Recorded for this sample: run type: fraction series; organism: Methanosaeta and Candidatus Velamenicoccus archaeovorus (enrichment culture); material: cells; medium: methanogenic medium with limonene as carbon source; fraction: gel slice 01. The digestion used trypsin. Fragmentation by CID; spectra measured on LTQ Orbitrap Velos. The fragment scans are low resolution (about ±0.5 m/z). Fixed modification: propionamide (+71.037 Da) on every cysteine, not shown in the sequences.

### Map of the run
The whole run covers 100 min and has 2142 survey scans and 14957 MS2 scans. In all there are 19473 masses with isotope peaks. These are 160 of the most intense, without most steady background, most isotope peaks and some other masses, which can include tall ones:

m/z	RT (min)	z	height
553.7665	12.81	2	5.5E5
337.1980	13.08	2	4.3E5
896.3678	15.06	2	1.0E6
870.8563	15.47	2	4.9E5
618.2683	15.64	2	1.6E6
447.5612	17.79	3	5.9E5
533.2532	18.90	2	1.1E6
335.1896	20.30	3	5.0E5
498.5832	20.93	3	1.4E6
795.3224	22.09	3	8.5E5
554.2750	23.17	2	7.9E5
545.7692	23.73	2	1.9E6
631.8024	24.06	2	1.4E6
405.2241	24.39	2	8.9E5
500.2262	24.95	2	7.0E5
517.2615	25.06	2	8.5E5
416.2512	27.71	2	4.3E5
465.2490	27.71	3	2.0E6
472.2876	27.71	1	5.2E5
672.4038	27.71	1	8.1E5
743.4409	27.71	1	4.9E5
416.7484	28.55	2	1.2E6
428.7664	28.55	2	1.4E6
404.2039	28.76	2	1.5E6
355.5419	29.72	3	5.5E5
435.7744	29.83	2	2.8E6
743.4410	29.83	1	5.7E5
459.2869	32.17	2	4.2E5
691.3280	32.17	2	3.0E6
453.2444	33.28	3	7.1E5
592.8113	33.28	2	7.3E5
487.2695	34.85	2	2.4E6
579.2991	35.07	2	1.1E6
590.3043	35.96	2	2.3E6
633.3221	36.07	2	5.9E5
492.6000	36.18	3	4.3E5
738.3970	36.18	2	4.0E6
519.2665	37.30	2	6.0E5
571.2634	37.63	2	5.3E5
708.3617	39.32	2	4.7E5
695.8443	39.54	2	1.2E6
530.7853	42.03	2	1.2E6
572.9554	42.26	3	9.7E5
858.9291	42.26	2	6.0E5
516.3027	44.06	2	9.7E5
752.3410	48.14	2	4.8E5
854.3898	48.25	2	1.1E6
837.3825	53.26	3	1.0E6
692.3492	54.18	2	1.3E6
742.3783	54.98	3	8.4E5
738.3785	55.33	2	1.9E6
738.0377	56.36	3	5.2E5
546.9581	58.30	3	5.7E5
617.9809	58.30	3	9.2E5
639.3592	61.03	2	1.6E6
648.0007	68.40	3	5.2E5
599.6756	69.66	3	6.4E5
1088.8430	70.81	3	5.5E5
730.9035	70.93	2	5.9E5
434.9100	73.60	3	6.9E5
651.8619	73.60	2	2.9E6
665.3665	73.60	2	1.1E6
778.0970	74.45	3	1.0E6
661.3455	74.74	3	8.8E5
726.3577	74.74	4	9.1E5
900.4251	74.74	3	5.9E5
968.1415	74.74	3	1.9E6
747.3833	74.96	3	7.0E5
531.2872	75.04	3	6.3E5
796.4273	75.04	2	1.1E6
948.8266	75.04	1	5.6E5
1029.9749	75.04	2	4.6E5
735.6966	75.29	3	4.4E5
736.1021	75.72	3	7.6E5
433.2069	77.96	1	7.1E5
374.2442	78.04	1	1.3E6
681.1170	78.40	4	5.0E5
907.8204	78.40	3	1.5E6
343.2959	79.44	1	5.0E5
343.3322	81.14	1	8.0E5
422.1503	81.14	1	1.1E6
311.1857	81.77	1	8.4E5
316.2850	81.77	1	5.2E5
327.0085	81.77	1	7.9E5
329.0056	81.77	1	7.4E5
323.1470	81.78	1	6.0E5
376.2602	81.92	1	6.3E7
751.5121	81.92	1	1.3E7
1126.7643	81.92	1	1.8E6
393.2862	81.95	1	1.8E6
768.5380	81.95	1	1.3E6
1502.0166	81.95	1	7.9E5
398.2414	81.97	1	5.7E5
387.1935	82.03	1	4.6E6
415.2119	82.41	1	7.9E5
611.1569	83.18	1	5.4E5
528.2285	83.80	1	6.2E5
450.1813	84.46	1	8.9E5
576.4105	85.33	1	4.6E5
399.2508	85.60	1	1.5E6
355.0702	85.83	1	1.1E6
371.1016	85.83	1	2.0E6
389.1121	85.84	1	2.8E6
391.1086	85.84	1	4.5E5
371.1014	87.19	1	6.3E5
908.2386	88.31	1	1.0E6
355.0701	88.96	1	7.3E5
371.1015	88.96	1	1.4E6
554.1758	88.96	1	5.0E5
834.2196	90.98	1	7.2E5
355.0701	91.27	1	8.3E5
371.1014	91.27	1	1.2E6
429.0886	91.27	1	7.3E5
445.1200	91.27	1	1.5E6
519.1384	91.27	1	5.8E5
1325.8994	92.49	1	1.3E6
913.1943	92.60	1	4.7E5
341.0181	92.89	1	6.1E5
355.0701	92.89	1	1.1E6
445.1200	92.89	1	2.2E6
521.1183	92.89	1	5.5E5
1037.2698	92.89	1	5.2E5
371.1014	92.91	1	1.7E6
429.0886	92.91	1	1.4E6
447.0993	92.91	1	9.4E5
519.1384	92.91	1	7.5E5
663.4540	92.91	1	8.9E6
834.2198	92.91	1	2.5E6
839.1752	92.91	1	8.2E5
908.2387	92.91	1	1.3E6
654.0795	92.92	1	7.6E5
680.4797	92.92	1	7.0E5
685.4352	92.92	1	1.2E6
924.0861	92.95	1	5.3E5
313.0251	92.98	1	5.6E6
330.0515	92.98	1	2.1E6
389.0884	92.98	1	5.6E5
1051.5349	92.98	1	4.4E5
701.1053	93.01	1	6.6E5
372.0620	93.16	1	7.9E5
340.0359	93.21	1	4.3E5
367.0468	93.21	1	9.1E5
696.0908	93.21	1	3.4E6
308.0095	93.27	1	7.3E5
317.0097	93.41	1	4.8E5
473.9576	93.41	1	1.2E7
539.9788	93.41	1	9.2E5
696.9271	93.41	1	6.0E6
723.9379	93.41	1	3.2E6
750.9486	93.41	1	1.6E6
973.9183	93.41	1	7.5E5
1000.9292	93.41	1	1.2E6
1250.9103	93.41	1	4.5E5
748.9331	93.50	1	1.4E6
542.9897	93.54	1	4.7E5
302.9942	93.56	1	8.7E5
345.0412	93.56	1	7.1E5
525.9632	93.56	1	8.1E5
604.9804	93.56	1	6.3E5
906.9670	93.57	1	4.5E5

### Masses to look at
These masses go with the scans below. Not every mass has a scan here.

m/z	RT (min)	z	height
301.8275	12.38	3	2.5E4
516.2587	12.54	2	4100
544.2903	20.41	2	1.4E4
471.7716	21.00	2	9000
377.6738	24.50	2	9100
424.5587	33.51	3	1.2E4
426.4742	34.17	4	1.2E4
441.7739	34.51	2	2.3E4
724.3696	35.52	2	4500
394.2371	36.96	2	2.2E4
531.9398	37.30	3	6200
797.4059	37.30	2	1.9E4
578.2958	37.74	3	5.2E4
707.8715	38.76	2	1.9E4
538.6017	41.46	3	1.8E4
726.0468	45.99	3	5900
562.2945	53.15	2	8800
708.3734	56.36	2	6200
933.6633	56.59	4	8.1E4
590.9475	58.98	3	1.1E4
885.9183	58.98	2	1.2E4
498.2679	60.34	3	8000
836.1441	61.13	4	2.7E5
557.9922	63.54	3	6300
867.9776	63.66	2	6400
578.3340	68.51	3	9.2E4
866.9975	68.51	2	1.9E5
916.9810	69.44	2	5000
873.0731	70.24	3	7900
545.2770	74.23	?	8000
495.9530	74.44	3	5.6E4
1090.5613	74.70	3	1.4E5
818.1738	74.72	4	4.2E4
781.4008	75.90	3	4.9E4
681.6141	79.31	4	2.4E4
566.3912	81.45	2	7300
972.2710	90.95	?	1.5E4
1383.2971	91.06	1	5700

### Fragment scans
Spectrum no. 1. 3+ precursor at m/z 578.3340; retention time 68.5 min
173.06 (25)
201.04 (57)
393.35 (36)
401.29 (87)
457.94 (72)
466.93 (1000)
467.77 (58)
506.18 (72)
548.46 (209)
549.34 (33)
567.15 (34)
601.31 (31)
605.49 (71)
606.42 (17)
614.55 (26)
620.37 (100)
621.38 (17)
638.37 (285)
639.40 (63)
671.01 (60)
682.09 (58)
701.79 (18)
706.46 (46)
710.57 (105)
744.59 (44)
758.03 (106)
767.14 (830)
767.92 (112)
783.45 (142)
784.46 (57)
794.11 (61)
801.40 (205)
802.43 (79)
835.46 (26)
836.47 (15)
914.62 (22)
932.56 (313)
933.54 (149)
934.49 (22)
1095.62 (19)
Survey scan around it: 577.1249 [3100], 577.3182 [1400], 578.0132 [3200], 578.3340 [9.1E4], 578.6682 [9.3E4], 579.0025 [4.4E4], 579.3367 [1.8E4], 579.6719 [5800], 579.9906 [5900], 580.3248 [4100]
Interpreted peaks:
393.35  y3
506.18  y4
706.46  y6
835.46  y7
932.56  y8
466.93  y8++
1095.62  y9
548.46  y9++
682.09  y12++
710.57  y13++
767.14  y14++
201.04  b2
638.37  b7
801.40  b8
401.29  b8++
614.55  b12++
671.01  b13++
744.59  b14++
794.11  b15++
914.62  y8-H2O
457.94  y8-H2O++
758.03  y14-H2O++
620.37  b7-H2O
783.45  b8-H2O
173.06  a2
621.38  b7-H2O isotope
639.40  b7 isotope
784.46  b8-H2O isotope
802.43  b8 isotope
836.47  y7 isotope
933.54  y8 isotope
Best match: TVLGPVAYPETVLFVK (confident)

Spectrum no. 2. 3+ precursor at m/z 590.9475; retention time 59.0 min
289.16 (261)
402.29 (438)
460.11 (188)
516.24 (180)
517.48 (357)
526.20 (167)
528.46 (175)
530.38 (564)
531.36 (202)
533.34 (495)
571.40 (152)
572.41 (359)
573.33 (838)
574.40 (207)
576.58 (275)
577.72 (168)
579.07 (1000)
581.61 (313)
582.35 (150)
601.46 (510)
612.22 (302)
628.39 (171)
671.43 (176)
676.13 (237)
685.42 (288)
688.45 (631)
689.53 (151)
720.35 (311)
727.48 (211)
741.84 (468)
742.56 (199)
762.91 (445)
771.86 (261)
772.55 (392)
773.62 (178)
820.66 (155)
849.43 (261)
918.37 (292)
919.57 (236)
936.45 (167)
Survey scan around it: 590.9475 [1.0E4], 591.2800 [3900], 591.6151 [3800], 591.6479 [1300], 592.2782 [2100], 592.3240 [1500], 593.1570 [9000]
Interpreted peaks:
289.16  y2
402.29  y3
530.38  y4
601.46  y5
688.45  y6
526.20  y9++
628.39  y11++
771.86  y14++
516.24  b5
573.33  b6
720.35  b7
849.43  b8
936.45  b9
685.42  b13++
741.84  b14++
671.43  y6-NH3
727.48  y13-H2O++
533.34  b10-H2O++
531.36  y4 isotope
574.40  b6 isotope
689.53  y6 isotope
Best match: LDASEGFESFSAQINR (confident)

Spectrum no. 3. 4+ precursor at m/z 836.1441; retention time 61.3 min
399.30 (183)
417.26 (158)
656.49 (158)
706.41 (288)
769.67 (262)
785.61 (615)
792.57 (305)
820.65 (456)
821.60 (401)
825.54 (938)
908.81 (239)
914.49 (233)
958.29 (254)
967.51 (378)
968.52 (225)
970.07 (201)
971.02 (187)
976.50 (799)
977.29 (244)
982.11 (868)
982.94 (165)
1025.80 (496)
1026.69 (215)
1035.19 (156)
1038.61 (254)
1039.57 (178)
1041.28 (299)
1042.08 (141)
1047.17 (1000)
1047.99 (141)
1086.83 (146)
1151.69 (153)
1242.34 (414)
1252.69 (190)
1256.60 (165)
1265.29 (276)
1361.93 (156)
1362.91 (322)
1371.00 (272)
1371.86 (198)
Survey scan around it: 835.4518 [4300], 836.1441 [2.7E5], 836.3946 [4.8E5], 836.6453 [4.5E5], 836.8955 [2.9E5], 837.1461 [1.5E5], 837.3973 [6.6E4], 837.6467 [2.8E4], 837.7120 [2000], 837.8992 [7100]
Interpreted peaks: -
Best match: none found

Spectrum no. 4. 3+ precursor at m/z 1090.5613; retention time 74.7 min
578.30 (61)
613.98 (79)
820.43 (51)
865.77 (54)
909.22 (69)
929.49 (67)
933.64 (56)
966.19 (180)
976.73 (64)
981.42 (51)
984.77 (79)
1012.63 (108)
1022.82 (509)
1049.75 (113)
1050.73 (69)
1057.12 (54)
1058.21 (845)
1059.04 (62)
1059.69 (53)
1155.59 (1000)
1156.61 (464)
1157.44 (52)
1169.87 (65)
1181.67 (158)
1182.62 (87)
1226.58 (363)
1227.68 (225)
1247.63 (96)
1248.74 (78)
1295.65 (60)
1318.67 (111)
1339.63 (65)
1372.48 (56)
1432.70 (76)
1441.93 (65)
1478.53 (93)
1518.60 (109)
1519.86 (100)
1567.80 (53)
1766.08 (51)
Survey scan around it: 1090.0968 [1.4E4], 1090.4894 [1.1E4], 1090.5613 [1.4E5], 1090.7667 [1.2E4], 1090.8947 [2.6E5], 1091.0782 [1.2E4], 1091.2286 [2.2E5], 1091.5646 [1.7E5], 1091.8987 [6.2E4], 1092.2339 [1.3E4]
Interpreted peaks:
929.49  y8
1155.59  y10
578.30  y10++
1226.58  y11
613.98  y11++
1339.63  y12
976.73  y18++
1478.53  y28++
820.43  b8
1247.63  b12
1318.67  b13
1518.60  b15
966.19  b19++
1022.82  b20++
1058.21  b21++
1156.61  y10 isotope
1227.68  y11 isotope
1248.74  b12 isotope
Best match: NLSPGTYSISQVAAEGINQIAPEGPWTVELK (fairly confident)

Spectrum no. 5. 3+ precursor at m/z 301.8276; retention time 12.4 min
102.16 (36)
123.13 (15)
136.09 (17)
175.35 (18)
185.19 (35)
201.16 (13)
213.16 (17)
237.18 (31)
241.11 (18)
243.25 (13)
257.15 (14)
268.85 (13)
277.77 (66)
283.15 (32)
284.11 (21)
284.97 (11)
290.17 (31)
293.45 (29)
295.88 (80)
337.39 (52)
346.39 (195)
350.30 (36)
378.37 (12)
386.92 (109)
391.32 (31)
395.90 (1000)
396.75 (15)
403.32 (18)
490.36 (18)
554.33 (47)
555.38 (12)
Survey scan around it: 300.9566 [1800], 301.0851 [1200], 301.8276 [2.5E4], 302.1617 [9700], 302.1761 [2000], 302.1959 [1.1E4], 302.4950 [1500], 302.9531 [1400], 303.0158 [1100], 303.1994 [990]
Interpreted peaks:
290.17  y2
554.33  y4
277.77  y4++
346.39  y5++
395.90  y6++
350.30  b3
337.39  y5-H2O++
386.92  y6-H2O++
185.19  a2
555.38  y4 isotope
Best match: IVHTYDR (confident)

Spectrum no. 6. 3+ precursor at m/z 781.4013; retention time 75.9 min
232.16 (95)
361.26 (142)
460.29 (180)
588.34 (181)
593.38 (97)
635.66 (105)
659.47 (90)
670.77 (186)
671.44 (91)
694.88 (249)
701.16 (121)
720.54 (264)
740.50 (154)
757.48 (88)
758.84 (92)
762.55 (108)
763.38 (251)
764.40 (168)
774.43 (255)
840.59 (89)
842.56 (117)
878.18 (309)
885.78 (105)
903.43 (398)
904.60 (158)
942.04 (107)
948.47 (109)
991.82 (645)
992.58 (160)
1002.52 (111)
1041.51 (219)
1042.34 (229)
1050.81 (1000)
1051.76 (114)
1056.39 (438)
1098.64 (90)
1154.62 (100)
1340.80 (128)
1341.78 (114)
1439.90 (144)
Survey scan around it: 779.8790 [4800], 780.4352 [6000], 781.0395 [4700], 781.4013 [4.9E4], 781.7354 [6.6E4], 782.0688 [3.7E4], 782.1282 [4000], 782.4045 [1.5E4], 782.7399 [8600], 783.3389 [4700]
Interpreted peaks:
232.16  y2
361.26  y3
460.29  y4
588.34  y5
659.47  y6
774.43  y7
903.43  y8
1002.52  y9
758.84  y14++
1050.81  y20++
593.38  b6
740.50  b7
1154.62  b11
635.66  b12++
1340.80  b13
670.77  b13++
1439.90  b14
720.54  b14++
842.56  b16++
878.18  b17++
942.04  b18++
991.82  b19++
1056.39  b20++
757.48  y7-NH3
1041.51  b10 or y20-H2O++
904.60  y8 isotope
1341.78  b13 isotope
Best match: LEPGPVFSTILDAVEDAQVEGR (confident)

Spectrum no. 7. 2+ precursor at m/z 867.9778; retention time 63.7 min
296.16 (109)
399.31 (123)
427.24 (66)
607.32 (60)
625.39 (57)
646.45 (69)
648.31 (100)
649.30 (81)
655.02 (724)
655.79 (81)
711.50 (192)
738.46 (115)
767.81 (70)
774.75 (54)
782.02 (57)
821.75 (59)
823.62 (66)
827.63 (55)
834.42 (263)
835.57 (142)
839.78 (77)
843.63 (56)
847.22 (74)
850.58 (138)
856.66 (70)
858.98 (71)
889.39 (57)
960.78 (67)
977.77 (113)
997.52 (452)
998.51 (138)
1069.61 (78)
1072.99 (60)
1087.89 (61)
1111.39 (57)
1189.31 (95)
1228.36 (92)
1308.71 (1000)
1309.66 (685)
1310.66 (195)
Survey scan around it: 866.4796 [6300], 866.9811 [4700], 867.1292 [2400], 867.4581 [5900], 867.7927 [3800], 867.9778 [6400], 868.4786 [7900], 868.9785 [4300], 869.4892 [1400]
Interpreted peaks:
648.31  y5
834.42  y7
997.52  y8
1308.71  y11
655.02  y11++
711.50  y12++
427.24  b4
625.39  b6
738.46  b7
296.16  b3-H2O
607.32  b6-H2O
1069.61  b10-H2O
399.31  a4
858.98  parent-H2O++
835.57  y7 isotope
998.51  y8 isotope
1309.66  y11 isotope
Best match: ISIIPTLYGENM[Oxidation]VIR (confident)

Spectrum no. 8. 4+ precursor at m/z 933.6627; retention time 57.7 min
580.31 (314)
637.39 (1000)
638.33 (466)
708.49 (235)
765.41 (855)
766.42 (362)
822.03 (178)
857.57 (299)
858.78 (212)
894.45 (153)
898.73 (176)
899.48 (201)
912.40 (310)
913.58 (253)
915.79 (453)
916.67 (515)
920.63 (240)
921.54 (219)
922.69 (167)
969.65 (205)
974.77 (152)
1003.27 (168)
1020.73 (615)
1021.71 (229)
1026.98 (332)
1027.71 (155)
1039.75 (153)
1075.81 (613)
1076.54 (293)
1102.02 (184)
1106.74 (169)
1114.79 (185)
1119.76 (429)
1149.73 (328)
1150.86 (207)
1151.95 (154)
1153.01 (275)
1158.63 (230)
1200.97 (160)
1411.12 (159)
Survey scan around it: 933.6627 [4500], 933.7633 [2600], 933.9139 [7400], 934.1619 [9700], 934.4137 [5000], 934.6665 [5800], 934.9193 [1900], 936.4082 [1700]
Interpreted peaks: -
Best match: none found

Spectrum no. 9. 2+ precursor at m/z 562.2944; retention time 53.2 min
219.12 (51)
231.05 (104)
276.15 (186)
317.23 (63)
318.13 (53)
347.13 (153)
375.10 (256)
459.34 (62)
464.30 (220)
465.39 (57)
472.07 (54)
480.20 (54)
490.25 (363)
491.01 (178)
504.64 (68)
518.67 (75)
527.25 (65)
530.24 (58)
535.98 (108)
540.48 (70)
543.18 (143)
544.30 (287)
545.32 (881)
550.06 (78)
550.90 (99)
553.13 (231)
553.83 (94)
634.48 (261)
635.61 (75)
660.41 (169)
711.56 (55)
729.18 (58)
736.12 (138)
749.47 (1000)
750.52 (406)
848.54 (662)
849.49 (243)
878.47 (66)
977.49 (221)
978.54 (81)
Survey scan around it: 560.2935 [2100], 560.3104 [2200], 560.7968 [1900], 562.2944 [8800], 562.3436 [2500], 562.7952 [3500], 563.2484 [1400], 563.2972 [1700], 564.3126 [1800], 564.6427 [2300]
Interpreted peaks:
317.23  y3
464.30  y4
634.48  y6
749.47  y7
848.54  y8
276.15  b3
490.25  b5
660.41  b7
878.47  b9
977.49  b10
543.18  b6-H2O
347.13  a4
465.39  y4 isotope
635.61  y6 isotope
750.52  y7 isotope
849.49  y8 isotope
978.54  b10 isotope
Best match: SGMVDAVFAVK (confident)

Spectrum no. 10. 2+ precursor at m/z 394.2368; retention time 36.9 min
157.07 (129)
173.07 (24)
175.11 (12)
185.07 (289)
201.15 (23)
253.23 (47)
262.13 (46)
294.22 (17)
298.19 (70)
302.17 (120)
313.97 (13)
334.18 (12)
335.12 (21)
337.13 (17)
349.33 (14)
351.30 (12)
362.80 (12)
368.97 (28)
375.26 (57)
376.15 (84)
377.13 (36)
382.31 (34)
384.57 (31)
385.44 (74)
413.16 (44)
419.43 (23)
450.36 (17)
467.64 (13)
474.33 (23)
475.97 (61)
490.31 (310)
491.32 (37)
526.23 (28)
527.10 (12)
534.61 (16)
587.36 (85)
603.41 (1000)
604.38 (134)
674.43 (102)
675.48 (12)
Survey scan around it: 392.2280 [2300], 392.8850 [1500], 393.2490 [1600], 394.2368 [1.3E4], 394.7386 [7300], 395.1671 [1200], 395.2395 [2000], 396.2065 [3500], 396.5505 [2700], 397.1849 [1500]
Interpreted peaks:
262.13  y2
375.26  y3
490.31  y4
603.41  y5
302.17  y5++
674.43  y6
185.07  b2
298.19  b3
413.16  b4
526.23  b5
157.07  a2 or y1-H2O
491.32  y4 isotope
527.10  b5 isotope
604.38  y5 isotope
675.48  y6 isotope
Best match: LAIDLSR (confident)

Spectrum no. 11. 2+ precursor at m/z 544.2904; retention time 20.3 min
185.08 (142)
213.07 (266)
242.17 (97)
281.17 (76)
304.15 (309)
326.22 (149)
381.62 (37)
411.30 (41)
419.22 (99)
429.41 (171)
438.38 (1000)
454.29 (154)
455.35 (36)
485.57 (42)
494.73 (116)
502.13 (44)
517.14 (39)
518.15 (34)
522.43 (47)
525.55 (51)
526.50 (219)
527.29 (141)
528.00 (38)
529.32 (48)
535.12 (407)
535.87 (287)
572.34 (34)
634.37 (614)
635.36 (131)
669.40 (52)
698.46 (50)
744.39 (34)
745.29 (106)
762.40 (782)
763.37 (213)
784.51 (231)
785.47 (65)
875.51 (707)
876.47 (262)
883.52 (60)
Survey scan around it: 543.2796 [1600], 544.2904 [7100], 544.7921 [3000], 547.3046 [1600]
Interpreted peaks:
304.15  y2
419.22  y3
634.37  y5
762.40  y6
381.62  y6++
875.51  y7
438.38  y7++
494.73  y8++
213.07  b2
326.22  b3
454.29  b4
669.40  b6
784.51  b7
529.32  y4-H2O
744.39  y6-H2O
745.29  y6-NH3
429.41  y7-H2O++
185.08  a2
535.12  parent-H2O++
455.35  b4 isotope
635.36  y5 isotope
763.37  y6 isotope
785.47  b7 isotope
876.47  y7 isotope
Best match: VLIQSQDER (confident)

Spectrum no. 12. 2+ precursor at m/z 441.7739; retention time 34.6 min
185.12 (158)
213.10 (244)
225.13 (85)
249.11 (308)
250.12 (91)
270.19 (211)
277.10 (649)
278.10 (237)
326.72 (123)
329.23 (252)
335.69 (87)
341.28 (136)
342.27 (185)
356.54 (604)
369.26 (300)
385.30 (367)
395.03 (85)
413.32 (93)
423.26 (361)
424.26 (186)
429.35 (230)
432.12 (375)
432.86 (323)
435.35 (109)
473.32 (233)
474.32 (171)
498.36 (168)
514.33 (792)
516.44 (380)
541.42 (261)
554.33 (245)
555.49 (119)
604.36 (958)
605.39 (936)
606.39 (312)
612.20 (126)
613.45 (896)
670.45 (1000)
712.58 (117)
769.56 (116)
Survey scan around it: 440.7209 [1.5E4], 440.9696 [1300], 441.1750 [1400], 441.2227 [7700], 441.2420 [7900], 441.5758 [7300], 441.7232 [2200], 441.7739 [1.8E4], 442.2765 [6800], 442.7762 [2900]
Interpreted peaks:
385.30  y3
514.33  y4
613.45  y5
712.58  y6
769.56  y7
270.19  b3
369.26  b4
498.36  b5
341.28  a4
432.86  parent-H2O++
Best match: IGVVEPLR (leaning) or LGVVEPLR (doubtful)
The sequence fits with Ile and with Leu.

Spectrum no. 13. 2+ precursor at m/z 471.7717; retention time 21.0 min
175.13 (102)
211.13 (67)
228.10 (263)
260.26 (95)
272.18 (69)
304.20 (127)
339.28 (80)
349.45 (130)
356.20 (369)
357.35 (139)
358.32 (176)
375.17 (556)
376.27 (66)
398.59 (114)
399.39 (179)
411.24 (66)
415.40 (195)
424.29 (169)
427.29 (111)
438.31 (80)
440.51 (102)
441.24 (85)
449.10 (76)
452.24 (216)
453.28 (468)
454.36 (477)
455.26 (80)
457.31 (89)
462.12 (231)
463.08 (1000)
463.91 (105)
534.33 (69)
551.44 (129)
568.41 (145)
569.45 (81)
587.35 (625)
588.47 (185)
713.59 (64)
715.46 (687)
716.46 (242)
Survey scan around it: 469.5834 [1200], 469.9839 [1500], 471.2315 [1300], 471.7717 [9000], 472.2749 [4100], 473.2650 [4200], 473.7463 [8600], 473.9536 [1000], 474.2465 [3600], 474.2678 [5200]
Interpreted peaks:
175.13  y1
304.20  y2
375.17  y3
587.35  y5
715.46  y6
415.40  y7++
228.10  b2
356.20  b3
568.41  b5
211.13  b2-NH3
452.24  b4-NH3
441.24  a4
463.08  parent-H2O++
376.27  y3 isotope
588.47  y5 isotope
716.46  y6 isotope
Best match: LNQIVAER (confident)

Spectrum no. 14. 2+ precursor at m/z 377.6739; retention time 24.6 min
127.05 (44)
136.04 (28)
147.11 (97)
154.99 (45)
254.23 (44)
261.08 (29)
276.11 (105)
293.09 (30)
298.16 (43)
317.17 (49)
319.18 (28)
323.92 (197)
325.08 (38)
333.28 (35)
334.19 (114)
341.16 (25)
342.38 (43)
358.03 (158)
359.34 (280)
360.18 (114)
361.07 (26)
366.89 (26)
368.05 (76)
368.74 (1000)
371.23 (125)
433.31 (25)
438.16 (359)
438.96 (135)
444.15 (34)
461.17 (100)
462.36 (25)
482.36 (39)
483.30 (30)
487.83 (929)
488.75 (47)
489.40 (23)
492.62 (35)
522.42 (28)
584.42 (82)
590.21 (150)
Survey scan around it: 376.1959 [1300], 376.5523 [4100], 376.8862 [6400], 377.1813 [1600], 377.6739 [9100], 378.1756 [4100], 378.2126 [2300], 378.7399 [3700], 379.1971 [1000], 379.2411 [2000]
Interpreted peaks: -
Best match: unassigned

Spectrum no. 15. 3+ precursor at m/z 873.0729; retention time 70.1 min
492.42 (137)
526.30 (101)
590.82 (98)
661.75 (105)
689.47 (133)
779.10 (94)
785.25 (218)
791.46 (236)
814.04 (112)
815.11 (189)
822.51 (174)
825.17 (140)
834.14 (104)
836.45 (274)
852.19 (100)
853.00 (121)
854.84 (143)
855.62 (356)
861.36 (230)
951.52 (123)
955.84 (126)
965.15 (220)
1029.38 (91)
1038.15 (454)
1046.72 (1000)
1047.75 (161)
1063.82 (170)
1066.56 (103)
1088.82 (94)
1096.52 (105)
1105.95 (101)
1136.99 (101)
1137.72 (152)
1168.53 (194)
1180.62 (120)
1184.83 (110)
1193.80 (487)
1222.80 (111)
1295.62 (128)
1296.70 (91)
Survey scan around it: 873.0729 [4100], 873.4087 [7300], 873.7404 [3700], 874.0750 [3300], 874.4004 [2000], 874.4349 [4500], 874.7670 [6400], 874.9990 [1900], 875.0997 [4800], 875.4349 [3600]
Interpreted peaks:
492.42  y4
822.51  y7
1066.56  y9
1180.62  y10
590.82  y10++
661.75  y12++
965.15  y17++
1046.72  y18++
526.30  b5
689.47  b6
836.45  b7
1295.62  b11
1063.82  b19++
1136.99  b20++
1193.80  b21++
1184.83  b21-H2O++
825.17  y15-H2O++ or b15-H2O++
834.14  y15++ or b15++
951.52  y8 or b8
1296.70  b11 isotope
Best match: LDPTVYFDTNEAANDETTQFLGR (fairly confident)

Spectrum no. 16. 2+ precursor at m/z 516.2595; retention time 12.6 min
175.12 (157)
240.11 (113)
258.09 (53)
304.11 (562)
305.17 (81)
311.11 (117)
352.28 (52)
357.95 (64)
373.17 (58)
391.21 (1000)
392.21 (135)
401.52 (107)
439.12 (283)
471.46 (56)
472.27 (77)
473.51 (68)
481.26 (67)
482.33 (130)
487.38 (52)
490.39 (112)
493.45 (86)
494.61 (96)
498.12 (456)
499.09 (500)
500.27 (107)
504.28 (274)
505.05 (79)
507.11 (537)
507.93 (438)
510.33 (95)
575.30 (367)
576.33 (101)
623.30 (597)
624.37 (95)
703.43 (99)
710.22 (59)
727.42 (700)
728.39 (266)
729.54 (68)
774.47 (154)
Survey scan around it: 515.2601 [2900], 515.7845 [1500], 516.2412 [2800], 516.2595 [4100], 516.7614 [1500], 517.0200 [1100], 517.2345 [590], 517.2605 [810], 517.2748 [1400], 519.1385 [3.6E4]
Interpreted peaks:
175.12  y1
304.11  y2
391.21  y3
504.28  y4
575.30  y5
703.43  y6
352.28  y6++
774.47  y7
258.09  b2
728.39  b7
373.17  y3-H2O
487.38  y4-NH3
240.11  b2-H2O
311.11  b3-H2O
439.12  b4-H2O
510.33  b5-H2O
623.30  b6-H2O
710.22  b7-H2O
507.11  parent-H2O++
392.21  y3 isotope
576.33  y5 isotope
624.37  b6-H2O isotope
729.54  b7 isotope
Best match: EQAQAISER (confident)

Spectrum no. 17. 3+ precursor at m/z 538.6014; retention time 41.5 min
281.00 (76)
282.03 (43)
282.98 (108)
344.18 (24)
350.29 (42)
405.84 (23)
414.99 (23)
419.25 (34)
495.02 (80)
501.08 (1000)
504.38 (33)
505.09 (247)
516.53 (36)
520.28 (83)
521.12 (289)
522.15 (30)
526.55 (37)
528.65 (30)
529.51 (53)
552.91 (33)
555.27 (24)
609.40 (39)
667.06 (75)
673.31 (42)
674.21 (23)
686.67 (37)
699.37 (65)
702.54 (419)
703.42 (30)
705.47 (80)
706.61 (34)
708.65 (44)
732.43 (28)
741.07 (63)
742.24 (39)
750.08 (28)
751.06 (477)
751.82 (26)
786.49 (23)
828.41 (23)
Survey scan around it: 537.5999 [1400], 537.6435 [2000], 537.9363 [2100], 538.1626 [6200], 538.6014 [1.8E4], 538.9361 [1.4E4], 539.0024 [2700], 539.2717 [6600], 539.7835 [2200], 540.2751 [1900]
Interpreted peaks:
555.27  y4
699.37  y6
828.41  y7
552.91  y9++
609.40  y10++
702.54  y12++
751.06  y13++
501.08  y13+++
673.31  b6
786.49  b7
495.02  y13-H2O+++
521.12  b10-H2O++
674.21  b6 isotope
Best match: LPADLYLEGSDQHR (confident)

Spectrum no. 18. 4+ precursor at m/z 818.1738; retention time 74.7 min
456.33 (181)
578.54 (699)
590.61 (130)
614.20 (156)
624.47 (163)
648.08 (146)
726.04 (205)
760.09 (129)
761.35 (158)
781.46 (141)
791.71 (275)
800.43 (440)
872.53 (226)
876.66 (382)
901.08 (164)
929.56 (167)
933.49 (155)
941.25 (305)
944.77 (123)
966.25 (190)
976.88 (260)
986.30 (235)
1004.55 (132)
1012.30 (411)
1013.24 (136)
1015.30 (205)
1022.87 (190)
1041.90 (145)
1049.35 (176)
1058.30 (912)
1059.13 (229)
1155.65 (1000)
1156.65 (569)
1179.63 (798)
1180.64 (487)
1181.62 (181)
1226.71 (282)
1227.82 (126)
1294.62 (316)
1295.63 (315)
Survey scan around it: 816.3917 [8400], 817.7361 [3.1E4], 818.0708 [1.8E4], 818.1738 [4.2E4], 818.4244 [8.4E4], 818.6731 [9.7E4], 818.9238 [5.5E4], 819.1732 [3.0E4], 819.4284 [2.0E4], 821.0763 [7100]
Same neutral mass as scan 4, in a different charge state and at about the same time. The peaks in common include that scan's b20++, b21++, y8, y10, y10++, y11, y11++ and y18++.
Interpreted peaks:
872.53  y7
929.56  y8
1155.65  y10
578.54  y10++
1226.71  y11
614.20  y11++
791.71  y14++
876.66  y16++
941.25  y17++
976.88  y18++
1012.30  y19++
933.49  b9
624.47  b12++
760.09  b15++
966.25  b19++
1022.87  b20++
1058.30  b21++
1049.35  b21-H2O++
1156.65  y10 isotope
1227.82  y11 isotope
Best match: NLSPGTYSISQVAAEGINQIAPEGPWTVELK (fairly confident)

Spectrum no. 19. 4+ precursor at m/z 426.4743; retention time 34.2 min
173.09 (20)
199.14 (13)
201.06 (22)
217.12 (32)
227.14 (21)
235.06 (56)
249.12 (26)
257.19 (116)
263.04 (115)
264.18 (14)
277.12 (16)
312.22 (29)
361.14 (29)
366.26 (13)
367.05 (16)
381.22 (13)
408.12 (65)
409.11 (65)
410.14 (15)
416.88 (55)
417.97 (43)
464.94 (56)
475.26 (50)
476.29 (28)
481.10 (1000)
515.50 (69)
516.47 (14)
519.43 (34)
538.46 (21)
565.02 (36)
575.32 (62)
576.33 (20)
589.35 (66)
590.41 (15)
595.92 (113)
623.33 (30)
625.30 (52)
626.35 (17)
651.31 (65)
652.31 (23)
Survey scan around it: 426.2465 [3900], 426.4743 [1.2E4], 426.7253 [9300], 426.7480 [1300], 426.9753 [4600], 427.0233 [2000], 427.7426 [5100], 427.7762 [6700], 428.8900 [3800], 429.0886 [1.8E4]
Interpreted peaks:
257.19  y4++
464.94  y8++
515.50  y9++
565.02  y10++
481.10  y13+++
263.04  b2
575.32  b5
416.88  b8++
538.46  b10++
595.92  b11++
235.06  a2
576.33  b5 isotope
Best match: FDPSQVTGDKDPIRK (confident)

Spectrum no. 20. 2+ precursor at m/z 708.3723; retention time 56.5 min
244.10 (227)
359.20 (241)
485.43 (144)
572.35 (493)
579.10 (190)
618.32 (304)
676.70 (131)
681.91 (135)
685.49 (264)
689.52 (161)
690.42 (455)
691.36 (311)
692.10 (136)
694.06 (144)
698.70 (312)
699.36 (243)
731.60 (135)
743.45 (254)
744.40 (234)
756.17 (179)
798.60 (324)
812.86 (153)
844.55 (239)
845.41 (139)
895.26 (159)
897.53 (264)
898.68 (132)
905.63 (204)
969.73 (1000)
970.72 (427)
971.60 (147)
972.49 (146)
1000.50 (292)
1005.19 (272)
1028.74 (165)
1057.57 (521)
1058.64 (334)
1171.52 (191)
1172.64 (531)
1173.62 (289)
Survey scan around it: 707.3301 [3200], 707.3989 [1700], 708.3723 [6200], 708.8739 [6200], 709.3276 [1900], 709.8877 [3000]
Interpreted peaks:
244.10  y2
359.20  y3
572.35  y6
685.49  y7
798.60  y8
897.53  y9
1028.74  y10
579.10  y11++
618.32  b6
844.55  b8
1000.50  b10
1057.57  b11
1172.64  b12
699.36  parent-H2O++
845.41  b8 isotope
898.68  y9 isotope
1058.64  b11 isotope
1173.62  b12 isotope
Best match: AGMQMVILGVGDPK (confident)

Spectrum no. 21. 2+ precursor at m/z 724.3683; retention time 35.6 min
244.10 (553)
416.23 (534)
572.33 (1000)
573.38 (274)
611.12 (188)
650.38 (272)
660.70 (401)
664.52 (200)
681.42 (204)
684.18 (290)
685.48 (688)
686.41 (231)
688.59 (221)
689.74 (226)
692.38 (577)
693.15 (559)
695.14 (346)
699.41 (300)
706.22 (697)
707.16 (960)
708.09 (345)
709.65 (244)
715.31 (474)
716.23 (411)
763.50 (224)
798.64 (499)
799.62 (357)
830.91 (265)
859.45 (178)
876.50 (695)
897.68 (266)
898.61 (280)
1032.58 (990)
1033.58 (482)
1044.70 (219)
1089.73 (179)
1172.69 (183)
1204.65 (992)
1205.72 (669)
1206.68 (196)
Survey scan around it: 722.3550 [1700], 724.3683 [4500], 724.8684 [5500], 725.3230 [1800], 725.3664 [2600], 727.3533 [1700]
Compared with scan 20, the neutral mass is about 31.99 Da heavier. Shared peaks include scan 20's y2, y6, y7, y8 and y9. Moved by the same mass: that scan's b6 to 650.38, b8 to 876.50, b10 to 1032.58, b11 to 1089.73, b12 to 1204.65.
Interpreted peaks:
244.10  y2
416.23  y4
572.33  y6
685.48  y7
798.64  y8
897.68  y9
1044.70  y10
1172.69  y11
660.70  y12++
650.38  b6
763.50  b7
876.50  b8
1032.58  b10
1089.73  b11
1204.65  b12
859.45  b8-NH3
715.31  parent-H2O++
573.38  y6 isotope
686.41  y7 isotope
1033.58  b10 isotope
1205.72  b12 isotope
Best match: AGM[Oxidation]QM[Oxidation]VILGVGDPK (confident)

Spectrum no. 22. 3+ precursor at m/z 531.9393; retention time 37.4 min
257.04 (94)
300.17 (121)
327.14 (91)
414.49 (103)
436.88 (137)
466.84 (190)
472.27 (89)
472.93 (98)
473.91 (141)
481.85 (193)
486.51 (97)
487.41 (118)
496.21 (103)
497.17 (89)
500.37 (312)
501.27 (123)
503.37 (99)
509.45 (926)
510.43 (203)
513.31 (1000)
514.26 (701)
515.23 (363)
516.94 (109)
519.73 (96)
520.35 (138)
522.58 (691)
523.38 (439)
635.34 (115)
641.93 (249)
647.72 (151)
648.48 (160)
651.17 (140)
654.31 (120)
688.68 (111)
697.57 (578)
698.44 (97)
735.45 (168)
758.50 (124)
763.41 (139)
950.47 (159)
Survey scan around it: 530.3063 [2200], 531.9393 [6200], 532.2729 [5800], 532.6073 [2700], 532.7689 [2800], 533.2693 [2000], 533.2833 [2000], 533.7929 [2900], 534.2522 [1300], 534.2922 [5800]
Interpreted peaks:
513.31  y5
758.50  y7
473.91  y9++
647.72  y12++
697.57  y13++
300.17  b3
950.47  b9
466.84  b9-H2O++
Best match: SIVYANTSNMPVAAR (fairly confident)

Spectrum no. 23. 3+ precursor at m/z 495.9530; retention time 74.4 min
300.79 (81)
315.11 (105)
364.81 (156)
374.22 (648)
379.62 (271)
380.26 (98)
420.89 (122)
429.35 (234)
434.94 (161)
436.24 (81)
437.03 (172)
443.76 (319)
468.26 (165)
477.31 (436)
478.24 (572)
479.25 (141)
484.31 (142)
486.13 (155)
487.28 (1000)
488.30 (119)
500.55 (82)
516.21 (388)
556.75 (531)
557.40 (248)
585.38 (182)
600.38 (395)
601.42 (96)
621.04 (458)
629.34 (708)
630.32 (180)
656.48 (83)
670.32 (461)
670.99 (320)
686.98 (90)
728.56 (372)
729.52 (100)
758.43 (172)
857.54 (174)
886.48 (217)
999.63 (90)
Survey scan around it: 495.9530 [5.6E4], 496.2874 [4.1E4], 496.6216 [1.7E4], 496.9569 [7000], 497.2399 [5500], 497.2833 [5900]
Interpreted peaks:
374.22  y4
487.28  y5
600.38  y6
300.79  y6++
728.56  y7
364.81  y7++
857.54  y8
429.35  y8++
486.13  y9++
516.21  b4
629.34  b5
315.11  b5++
758.43  b6
379.62  b6++
886.48  b7
443.76  b7++
999.63  b8
500.55  b8++
556.75  b9++
585.38  b10++
621.04  b11++
670.32  b12++
656.48  y12-H2O++
434.94  b7-H2O++
601.42  y6 isotope
630.32  b5 isotope
729.52  y7 isotope
Best match: RLDMIEQLLGAVK (confident)

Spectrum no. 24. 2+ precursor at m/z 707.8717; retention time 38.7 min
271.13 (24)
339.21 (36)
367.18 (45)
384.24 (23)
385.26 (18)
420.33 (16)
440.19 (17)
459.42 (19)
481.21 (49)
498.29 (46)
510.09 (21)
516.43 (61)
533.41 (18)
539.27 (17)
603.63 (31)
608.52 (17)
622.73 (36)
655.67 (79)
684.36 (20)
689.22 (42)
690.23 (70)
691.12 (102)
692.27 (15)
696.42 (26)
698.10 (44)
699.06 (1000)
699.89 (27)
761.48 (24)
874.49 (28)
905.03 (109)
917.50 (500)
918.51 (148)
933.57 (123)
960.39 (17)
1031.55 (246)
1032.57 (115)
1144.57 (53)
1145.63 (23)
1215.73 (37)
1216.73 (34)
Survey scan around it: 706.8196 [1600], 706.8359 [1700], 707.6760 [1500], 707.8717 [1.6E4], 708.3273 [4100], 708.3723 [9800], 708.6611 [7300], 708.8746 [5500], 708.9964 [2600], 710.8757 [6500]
Interpreted peaks:
420.33  y4
533.41  y5
917.50  y9
1031.55  y10
1144.57  y11
1215.73  y12
271.13  b3
384.24  b4
498.29  b5
367.18  b4-NH3
481.21  b5-NH3
696.42  a7
699.06  parent-H2O++
918.51  y9 isotope
1032.57  y10 isotope
1145.63  y11 isotope
1216.73  y12 isotope
Best match: QAAINPEGTIMAAK (confident)

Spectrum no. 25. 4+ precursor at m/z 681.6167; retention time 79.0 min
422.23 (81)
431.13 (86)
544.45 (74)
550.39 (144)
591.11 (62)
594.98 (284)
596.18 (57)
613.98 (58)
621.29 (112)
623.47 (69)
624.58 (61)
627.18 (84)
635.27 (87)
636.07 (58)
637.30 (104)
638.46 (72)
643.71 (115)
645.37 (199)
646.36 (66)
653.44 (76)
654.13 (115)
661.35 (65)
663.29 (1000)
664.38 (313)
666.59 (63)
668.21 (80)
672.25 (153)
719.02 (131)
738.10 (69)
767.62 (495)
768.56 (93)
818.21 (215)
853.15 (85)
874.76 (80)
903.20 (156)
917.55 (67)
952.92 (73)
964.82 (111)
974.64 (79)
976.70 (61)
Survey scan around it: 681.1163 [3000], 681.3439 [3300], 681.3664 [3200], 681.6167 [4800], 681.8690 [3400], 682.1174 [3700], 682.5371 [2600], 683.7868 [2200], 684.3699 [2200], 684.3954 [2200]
Interpreted peaks: -
Best match: no reliable match

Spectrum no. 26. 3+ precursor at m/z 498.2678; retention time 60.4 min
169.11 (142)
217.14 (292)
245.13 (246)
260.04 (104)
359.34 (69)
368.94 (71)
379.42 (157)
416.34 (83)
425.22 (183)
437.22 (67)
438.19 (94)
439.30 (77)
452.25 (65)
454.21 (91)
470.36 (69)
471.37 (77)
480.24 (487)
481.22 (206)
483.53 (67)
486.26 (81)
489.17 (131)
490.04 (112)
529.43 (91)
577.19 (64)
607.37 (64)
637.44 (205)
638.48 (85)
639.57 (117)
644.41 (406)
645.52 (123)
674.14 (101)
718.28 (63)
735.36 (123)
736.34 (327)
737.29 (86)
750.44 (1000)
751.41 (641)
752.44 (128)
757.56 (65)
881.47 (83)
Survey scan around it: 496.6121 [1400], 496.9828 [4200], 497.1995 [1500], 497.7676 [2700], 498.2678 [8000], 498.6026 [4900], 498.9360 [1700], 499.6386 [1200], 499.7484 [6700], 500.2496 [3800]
Interpreted peaks:
260.04  y2
359.34  y3
529.43  y5
644.41  y6
757.56  y7
379.42  y7++
639.57  y11++
607.37  b5
736.34  b6
368.94  b6++
425.22  b7++
674.14  b12++
718.28  b6-H2O
416.34  b7-H2O++ or a4
645.52  y6 isotope
737.29  b6 isotope
Best match: NTLDYEIDGIVIK (confident)

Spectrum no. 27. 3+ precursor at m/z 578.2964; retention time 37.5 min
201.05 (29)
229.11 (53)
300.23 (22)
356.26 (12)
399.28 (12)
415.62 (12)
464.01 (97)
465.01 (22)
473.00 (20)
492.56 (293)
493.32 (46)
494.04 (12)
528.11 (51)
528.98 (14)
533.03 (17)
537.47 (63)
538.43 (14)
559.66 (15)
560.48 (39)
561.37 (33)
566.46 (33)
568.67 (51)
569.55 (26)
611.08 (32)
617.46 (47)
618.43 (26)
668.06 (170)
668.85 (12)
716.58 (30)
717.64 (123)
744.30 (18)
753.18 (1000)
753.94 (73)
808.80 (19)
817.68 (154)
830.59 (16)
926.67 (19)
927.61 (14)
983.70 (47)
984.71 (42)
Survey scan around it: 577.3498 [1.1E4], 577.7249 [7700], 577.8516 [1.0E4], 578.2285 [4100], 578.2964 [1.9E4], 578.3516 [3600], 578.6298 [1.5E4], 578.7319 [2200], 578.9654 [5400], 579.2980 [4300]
Interpreted peaks:
537.47  y9++
611.08  y10++
668.06  y11++
717.64  y12++
753.18  y13++
817.68  y14++
229.11  b2
300.23  b3
464.01  y8-H2O++
492.56  b9-NH3++
201.05  a2
Best match: VEAVNFENPETIKDK (confident)

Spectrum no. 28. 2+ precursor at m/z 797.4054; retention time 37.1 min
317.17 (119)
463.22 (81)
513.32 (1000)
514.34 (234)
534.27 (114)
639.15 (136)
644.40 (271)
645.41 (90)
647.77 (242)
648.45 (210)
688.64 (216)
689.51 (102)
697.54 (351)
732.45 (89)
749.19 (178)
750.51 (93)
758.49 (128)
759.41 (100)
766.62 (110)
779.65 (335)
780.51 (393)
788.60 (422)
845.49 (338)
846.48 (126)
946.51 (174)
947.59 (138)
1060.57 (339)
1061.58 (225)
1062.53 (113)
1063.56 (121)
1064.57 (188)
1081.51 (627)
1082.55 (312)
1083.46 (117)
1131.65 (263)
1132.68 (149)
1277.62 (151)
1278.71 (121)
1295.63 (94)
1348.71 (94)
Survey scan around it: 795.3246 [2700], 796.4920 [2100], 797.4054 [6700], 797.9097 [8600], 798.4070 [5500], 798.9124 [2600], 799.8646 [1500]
Same neutral mass as scan 22, in a different charge state and at about the same time. Shared peaks include scan 22's y5, y7, y12++ and y13++.
Interpreted peaks:
317.17  y3
513.32  y5
644.40  y6
758.49  y7
845.49  y8
946.51  y9
1060.57  y10
1131.65  y11
647.77  y12++
697.54  y13++
463.22  b4
534.27  b5
648.45  b6
1081.51  b10
1277.62  b12
1348.71  b13
732.45  b7-NH3
1063.56  b10-H2O
1064.57  b10-NH3
788.60  parent-H2O++
514.34  y5 isotope
645.41  y6 isotope
846.48  y8 isotope
1061.58  y10 isotope
1082.55  b10 isotope
1132.68  y11 isotope
1278.71  b12 isotope
Best match: SIVYANTSNMPVAAR (confident)

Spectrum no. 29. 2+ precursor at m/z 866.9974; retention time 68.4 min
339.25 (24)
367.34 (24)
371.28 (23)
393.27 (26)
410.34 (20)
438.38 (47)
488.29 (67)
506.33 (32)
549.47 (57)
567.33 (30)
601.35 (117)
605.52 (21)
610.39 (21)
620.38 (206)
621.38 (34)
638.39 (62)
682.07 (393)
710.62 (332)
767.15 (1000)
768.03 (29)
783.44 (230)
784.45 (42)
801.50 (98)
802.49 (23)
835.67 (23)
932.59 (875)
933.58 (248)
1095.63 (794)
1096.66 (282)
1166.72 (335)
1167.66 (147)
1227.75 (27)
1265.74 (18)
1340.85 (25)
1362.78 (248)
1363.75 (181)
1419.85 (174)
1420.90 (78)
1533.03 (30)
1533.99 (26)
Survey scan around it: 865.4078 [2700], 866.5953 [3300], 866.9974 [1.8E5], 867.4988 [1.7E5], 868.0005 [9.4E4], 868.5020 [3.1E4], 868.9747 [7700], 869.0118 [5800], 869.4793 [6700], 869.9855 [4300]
Same neutral mass as scan 1, in a different charge state and at about the same time. Recurring here: that scan's y3, y4, y7, y8, y9, y12++, y13++ and y14++.
Interpreted peaks:
393.27  y3
506.33  y4
605.52  y5
835.67  y7
932.59  y8
1095.63  y9
1166.72  y10
1265.74  y11
1362.78  y12
682.07  y12++
1419.85  y13
710.62  y13++
1533.03  y14
767.15  y14++
371.28  b4
567.33  b6
638.39  b7
801.50  b8
1227.75  b12
1340.85  b13
488.29  y4-H2O
549.47  b6-H2O
620.38  b7-H2O
783.44  b8-H2O
610.39  a7
802.49  b8 isotope
933.58  y8 isotope
1096.66  y9 isotope
1167.66  y10 isotope
1363.75  y12 isotope
1420.90  y13 isotope
1533.99  y14 isotope
Best match: TVLGPVAYPETVLFVK (confident)

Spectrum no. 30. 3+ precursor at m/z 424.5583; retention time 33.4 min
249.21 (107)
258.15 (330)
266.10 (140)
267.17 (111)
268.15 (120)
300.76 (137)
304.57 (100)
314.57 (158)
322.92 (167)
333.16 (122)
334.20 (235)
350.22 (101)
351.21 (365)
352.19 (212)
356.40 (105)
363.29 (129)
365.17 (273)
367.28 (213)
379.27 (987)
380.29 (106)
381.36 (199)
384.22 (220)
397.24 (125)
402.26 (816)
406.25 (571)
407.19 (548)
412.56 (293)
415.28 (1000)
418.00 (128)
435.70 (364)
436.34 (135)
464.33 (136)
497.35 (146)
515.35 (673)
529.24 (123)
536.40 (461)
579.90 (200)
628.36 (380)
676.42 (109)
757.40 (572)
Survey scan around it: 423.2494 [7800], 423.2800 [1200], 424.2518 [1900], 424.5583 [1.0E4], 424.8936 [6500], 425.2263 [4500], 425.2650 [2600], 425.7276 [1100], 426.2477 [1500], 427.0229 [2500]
Interpreted peaks:
402.26  y4
515.35  y5
258.15  y5++
322.92  y6++
529.24  b4
628.36  b5
757.40  b6
379.27  b6++
435.70  b7++
464.33  b8++
384.22  y4-H2O
497.35  y5-H2O
Best match: YHVEVEIGTPK (confident)

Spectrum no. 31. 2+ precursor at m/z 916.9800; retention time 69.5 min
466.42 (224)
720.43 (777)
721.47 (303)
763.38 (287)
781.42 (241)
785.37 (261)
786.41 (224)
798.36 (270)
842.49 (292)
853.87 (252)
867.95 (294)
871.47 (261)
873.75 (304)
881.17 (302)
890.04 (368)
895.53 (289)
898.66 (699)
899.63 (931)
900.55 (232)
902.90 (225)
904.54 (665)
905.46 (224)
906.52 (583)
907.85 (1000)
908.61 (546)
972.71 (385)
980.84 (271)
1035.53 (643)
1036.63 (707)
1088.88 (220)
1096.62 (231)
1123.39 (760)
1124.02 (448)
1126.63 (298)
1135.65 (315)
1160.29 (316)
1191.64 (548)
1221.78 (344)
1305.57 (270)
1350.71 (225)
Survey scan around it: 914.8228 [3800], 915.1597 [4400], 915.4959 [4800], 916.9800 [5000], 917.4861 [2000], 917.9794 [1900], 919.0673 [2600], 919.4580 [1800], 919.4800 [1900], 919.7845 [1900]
Interpreted peaks:
720.43  y6
906.52  y7
1035.53  y8
1221.78  y10
1350.71  y11
798.36  b7
466.42  b4-NH3
781.42  b7-NH3
1096.62  b9-NH3
1305.57  b11-H2O
907.85  parent-H2O++
721.47  y6 isotope
Best match: QQLIESVEWPLTYAR (fairly confident)

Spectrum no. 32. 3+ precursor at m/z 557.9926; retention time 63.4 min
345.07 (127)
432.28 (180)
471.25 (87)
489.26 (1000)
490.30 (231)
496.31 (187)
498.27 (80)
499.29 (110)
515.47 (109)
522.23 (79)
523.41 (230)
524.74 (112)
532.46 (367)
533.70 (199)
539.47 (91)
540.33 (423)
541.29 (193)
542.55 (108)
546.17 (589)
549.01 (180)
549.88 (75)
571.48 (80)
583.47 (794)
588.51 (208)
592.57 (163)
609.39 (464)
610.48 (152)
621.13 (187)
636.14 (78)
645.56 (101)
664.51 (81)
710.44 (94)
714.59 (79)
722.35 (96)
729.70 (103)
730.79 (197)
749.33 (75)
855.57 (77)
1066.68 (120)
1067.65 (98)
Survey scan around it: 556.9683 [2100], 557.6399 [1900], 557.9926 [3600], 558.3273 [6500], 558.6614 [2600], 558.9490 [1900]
Interpreted peaks:
345.07  y3
432.28  y4
489.26  y5
532.46  y11++
645.56  y13++
496.31  b5
609.39  b6
710.44  b7
499.29  b10++
592.57  b12++
621.13  b13++
664.51  b14++
749.33  b16++
471.25  y5-H2O
523.41  y11-H2O++
583.47  b12-H2O++
490.30  y5 isotope
610.48  b6 isotope
Best match: IGLVLITAESSVGSGLR (confident)

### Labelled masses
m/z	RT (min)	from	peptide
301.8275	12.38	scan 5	IVHTYDR
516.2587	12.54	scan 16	EQAQAISER
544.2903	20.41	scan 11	VLIQSQDER
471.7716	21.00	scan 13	LNQIVAER
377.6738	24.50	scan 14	unlabelled
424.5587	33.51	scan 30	YHVEVEIGTPK
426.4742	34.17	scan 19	FDPSQVTGDKDPIRK
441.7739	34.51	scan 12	IGVVEPLR (I or L uncertain)
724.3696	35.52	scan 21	AGM[Oxidation]QM[Oxidation]VILGVGDPK
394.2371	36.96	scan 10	LAIDLSR
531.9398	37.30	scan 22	SIVYANTSNMPVAAR
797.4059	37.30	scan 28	SIVYANTSNMPVAAR
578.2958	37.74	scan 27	VEAVNFENPETIKDK
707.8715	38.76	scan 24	QAAINPEGTIMAAK
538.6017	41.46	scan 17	LPADLYLEGSDQHR
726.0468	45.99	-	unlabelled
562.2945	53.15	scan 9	SGMVDAVFAVK
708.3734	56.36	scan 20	AGMQMVILGVGDPK
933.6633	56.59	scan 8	unlabelled
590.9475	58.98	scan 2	LDASEGFESFSAQINR
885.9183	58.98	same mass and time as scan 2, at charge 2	LDASEGFESFSAQINR
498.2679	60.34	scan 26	NTLDYEIDGIVIK
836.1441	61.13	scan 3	unlabelled
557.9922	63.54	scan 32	IGLVLITAESSVGSGLR
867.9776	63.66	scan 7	ISIIPTLYGENM[Oxidation]VIR
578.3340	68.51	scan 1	TVLGPVAYPETVLFVK
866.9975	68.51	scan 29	TVLGPVAYPETVLFVK
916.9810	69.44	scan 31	QQLIESVEWPLTYAR
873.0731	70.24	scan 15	LDPTVYFDTNEAANDETTQFLGR
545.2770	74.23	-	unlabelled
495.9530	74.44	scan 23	RLDMIEQLLGAVK
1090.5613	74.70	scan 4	NLSPGTYSISQVAAEGINQIAPEGPWTVELK
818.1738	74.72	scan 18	NLSPGTYSISQVAAEGINQIAPEGPWTVELK
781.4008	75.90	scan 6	LEPGPVFSTILDAVEDAQVEGR
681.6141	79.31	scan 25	unlabelled
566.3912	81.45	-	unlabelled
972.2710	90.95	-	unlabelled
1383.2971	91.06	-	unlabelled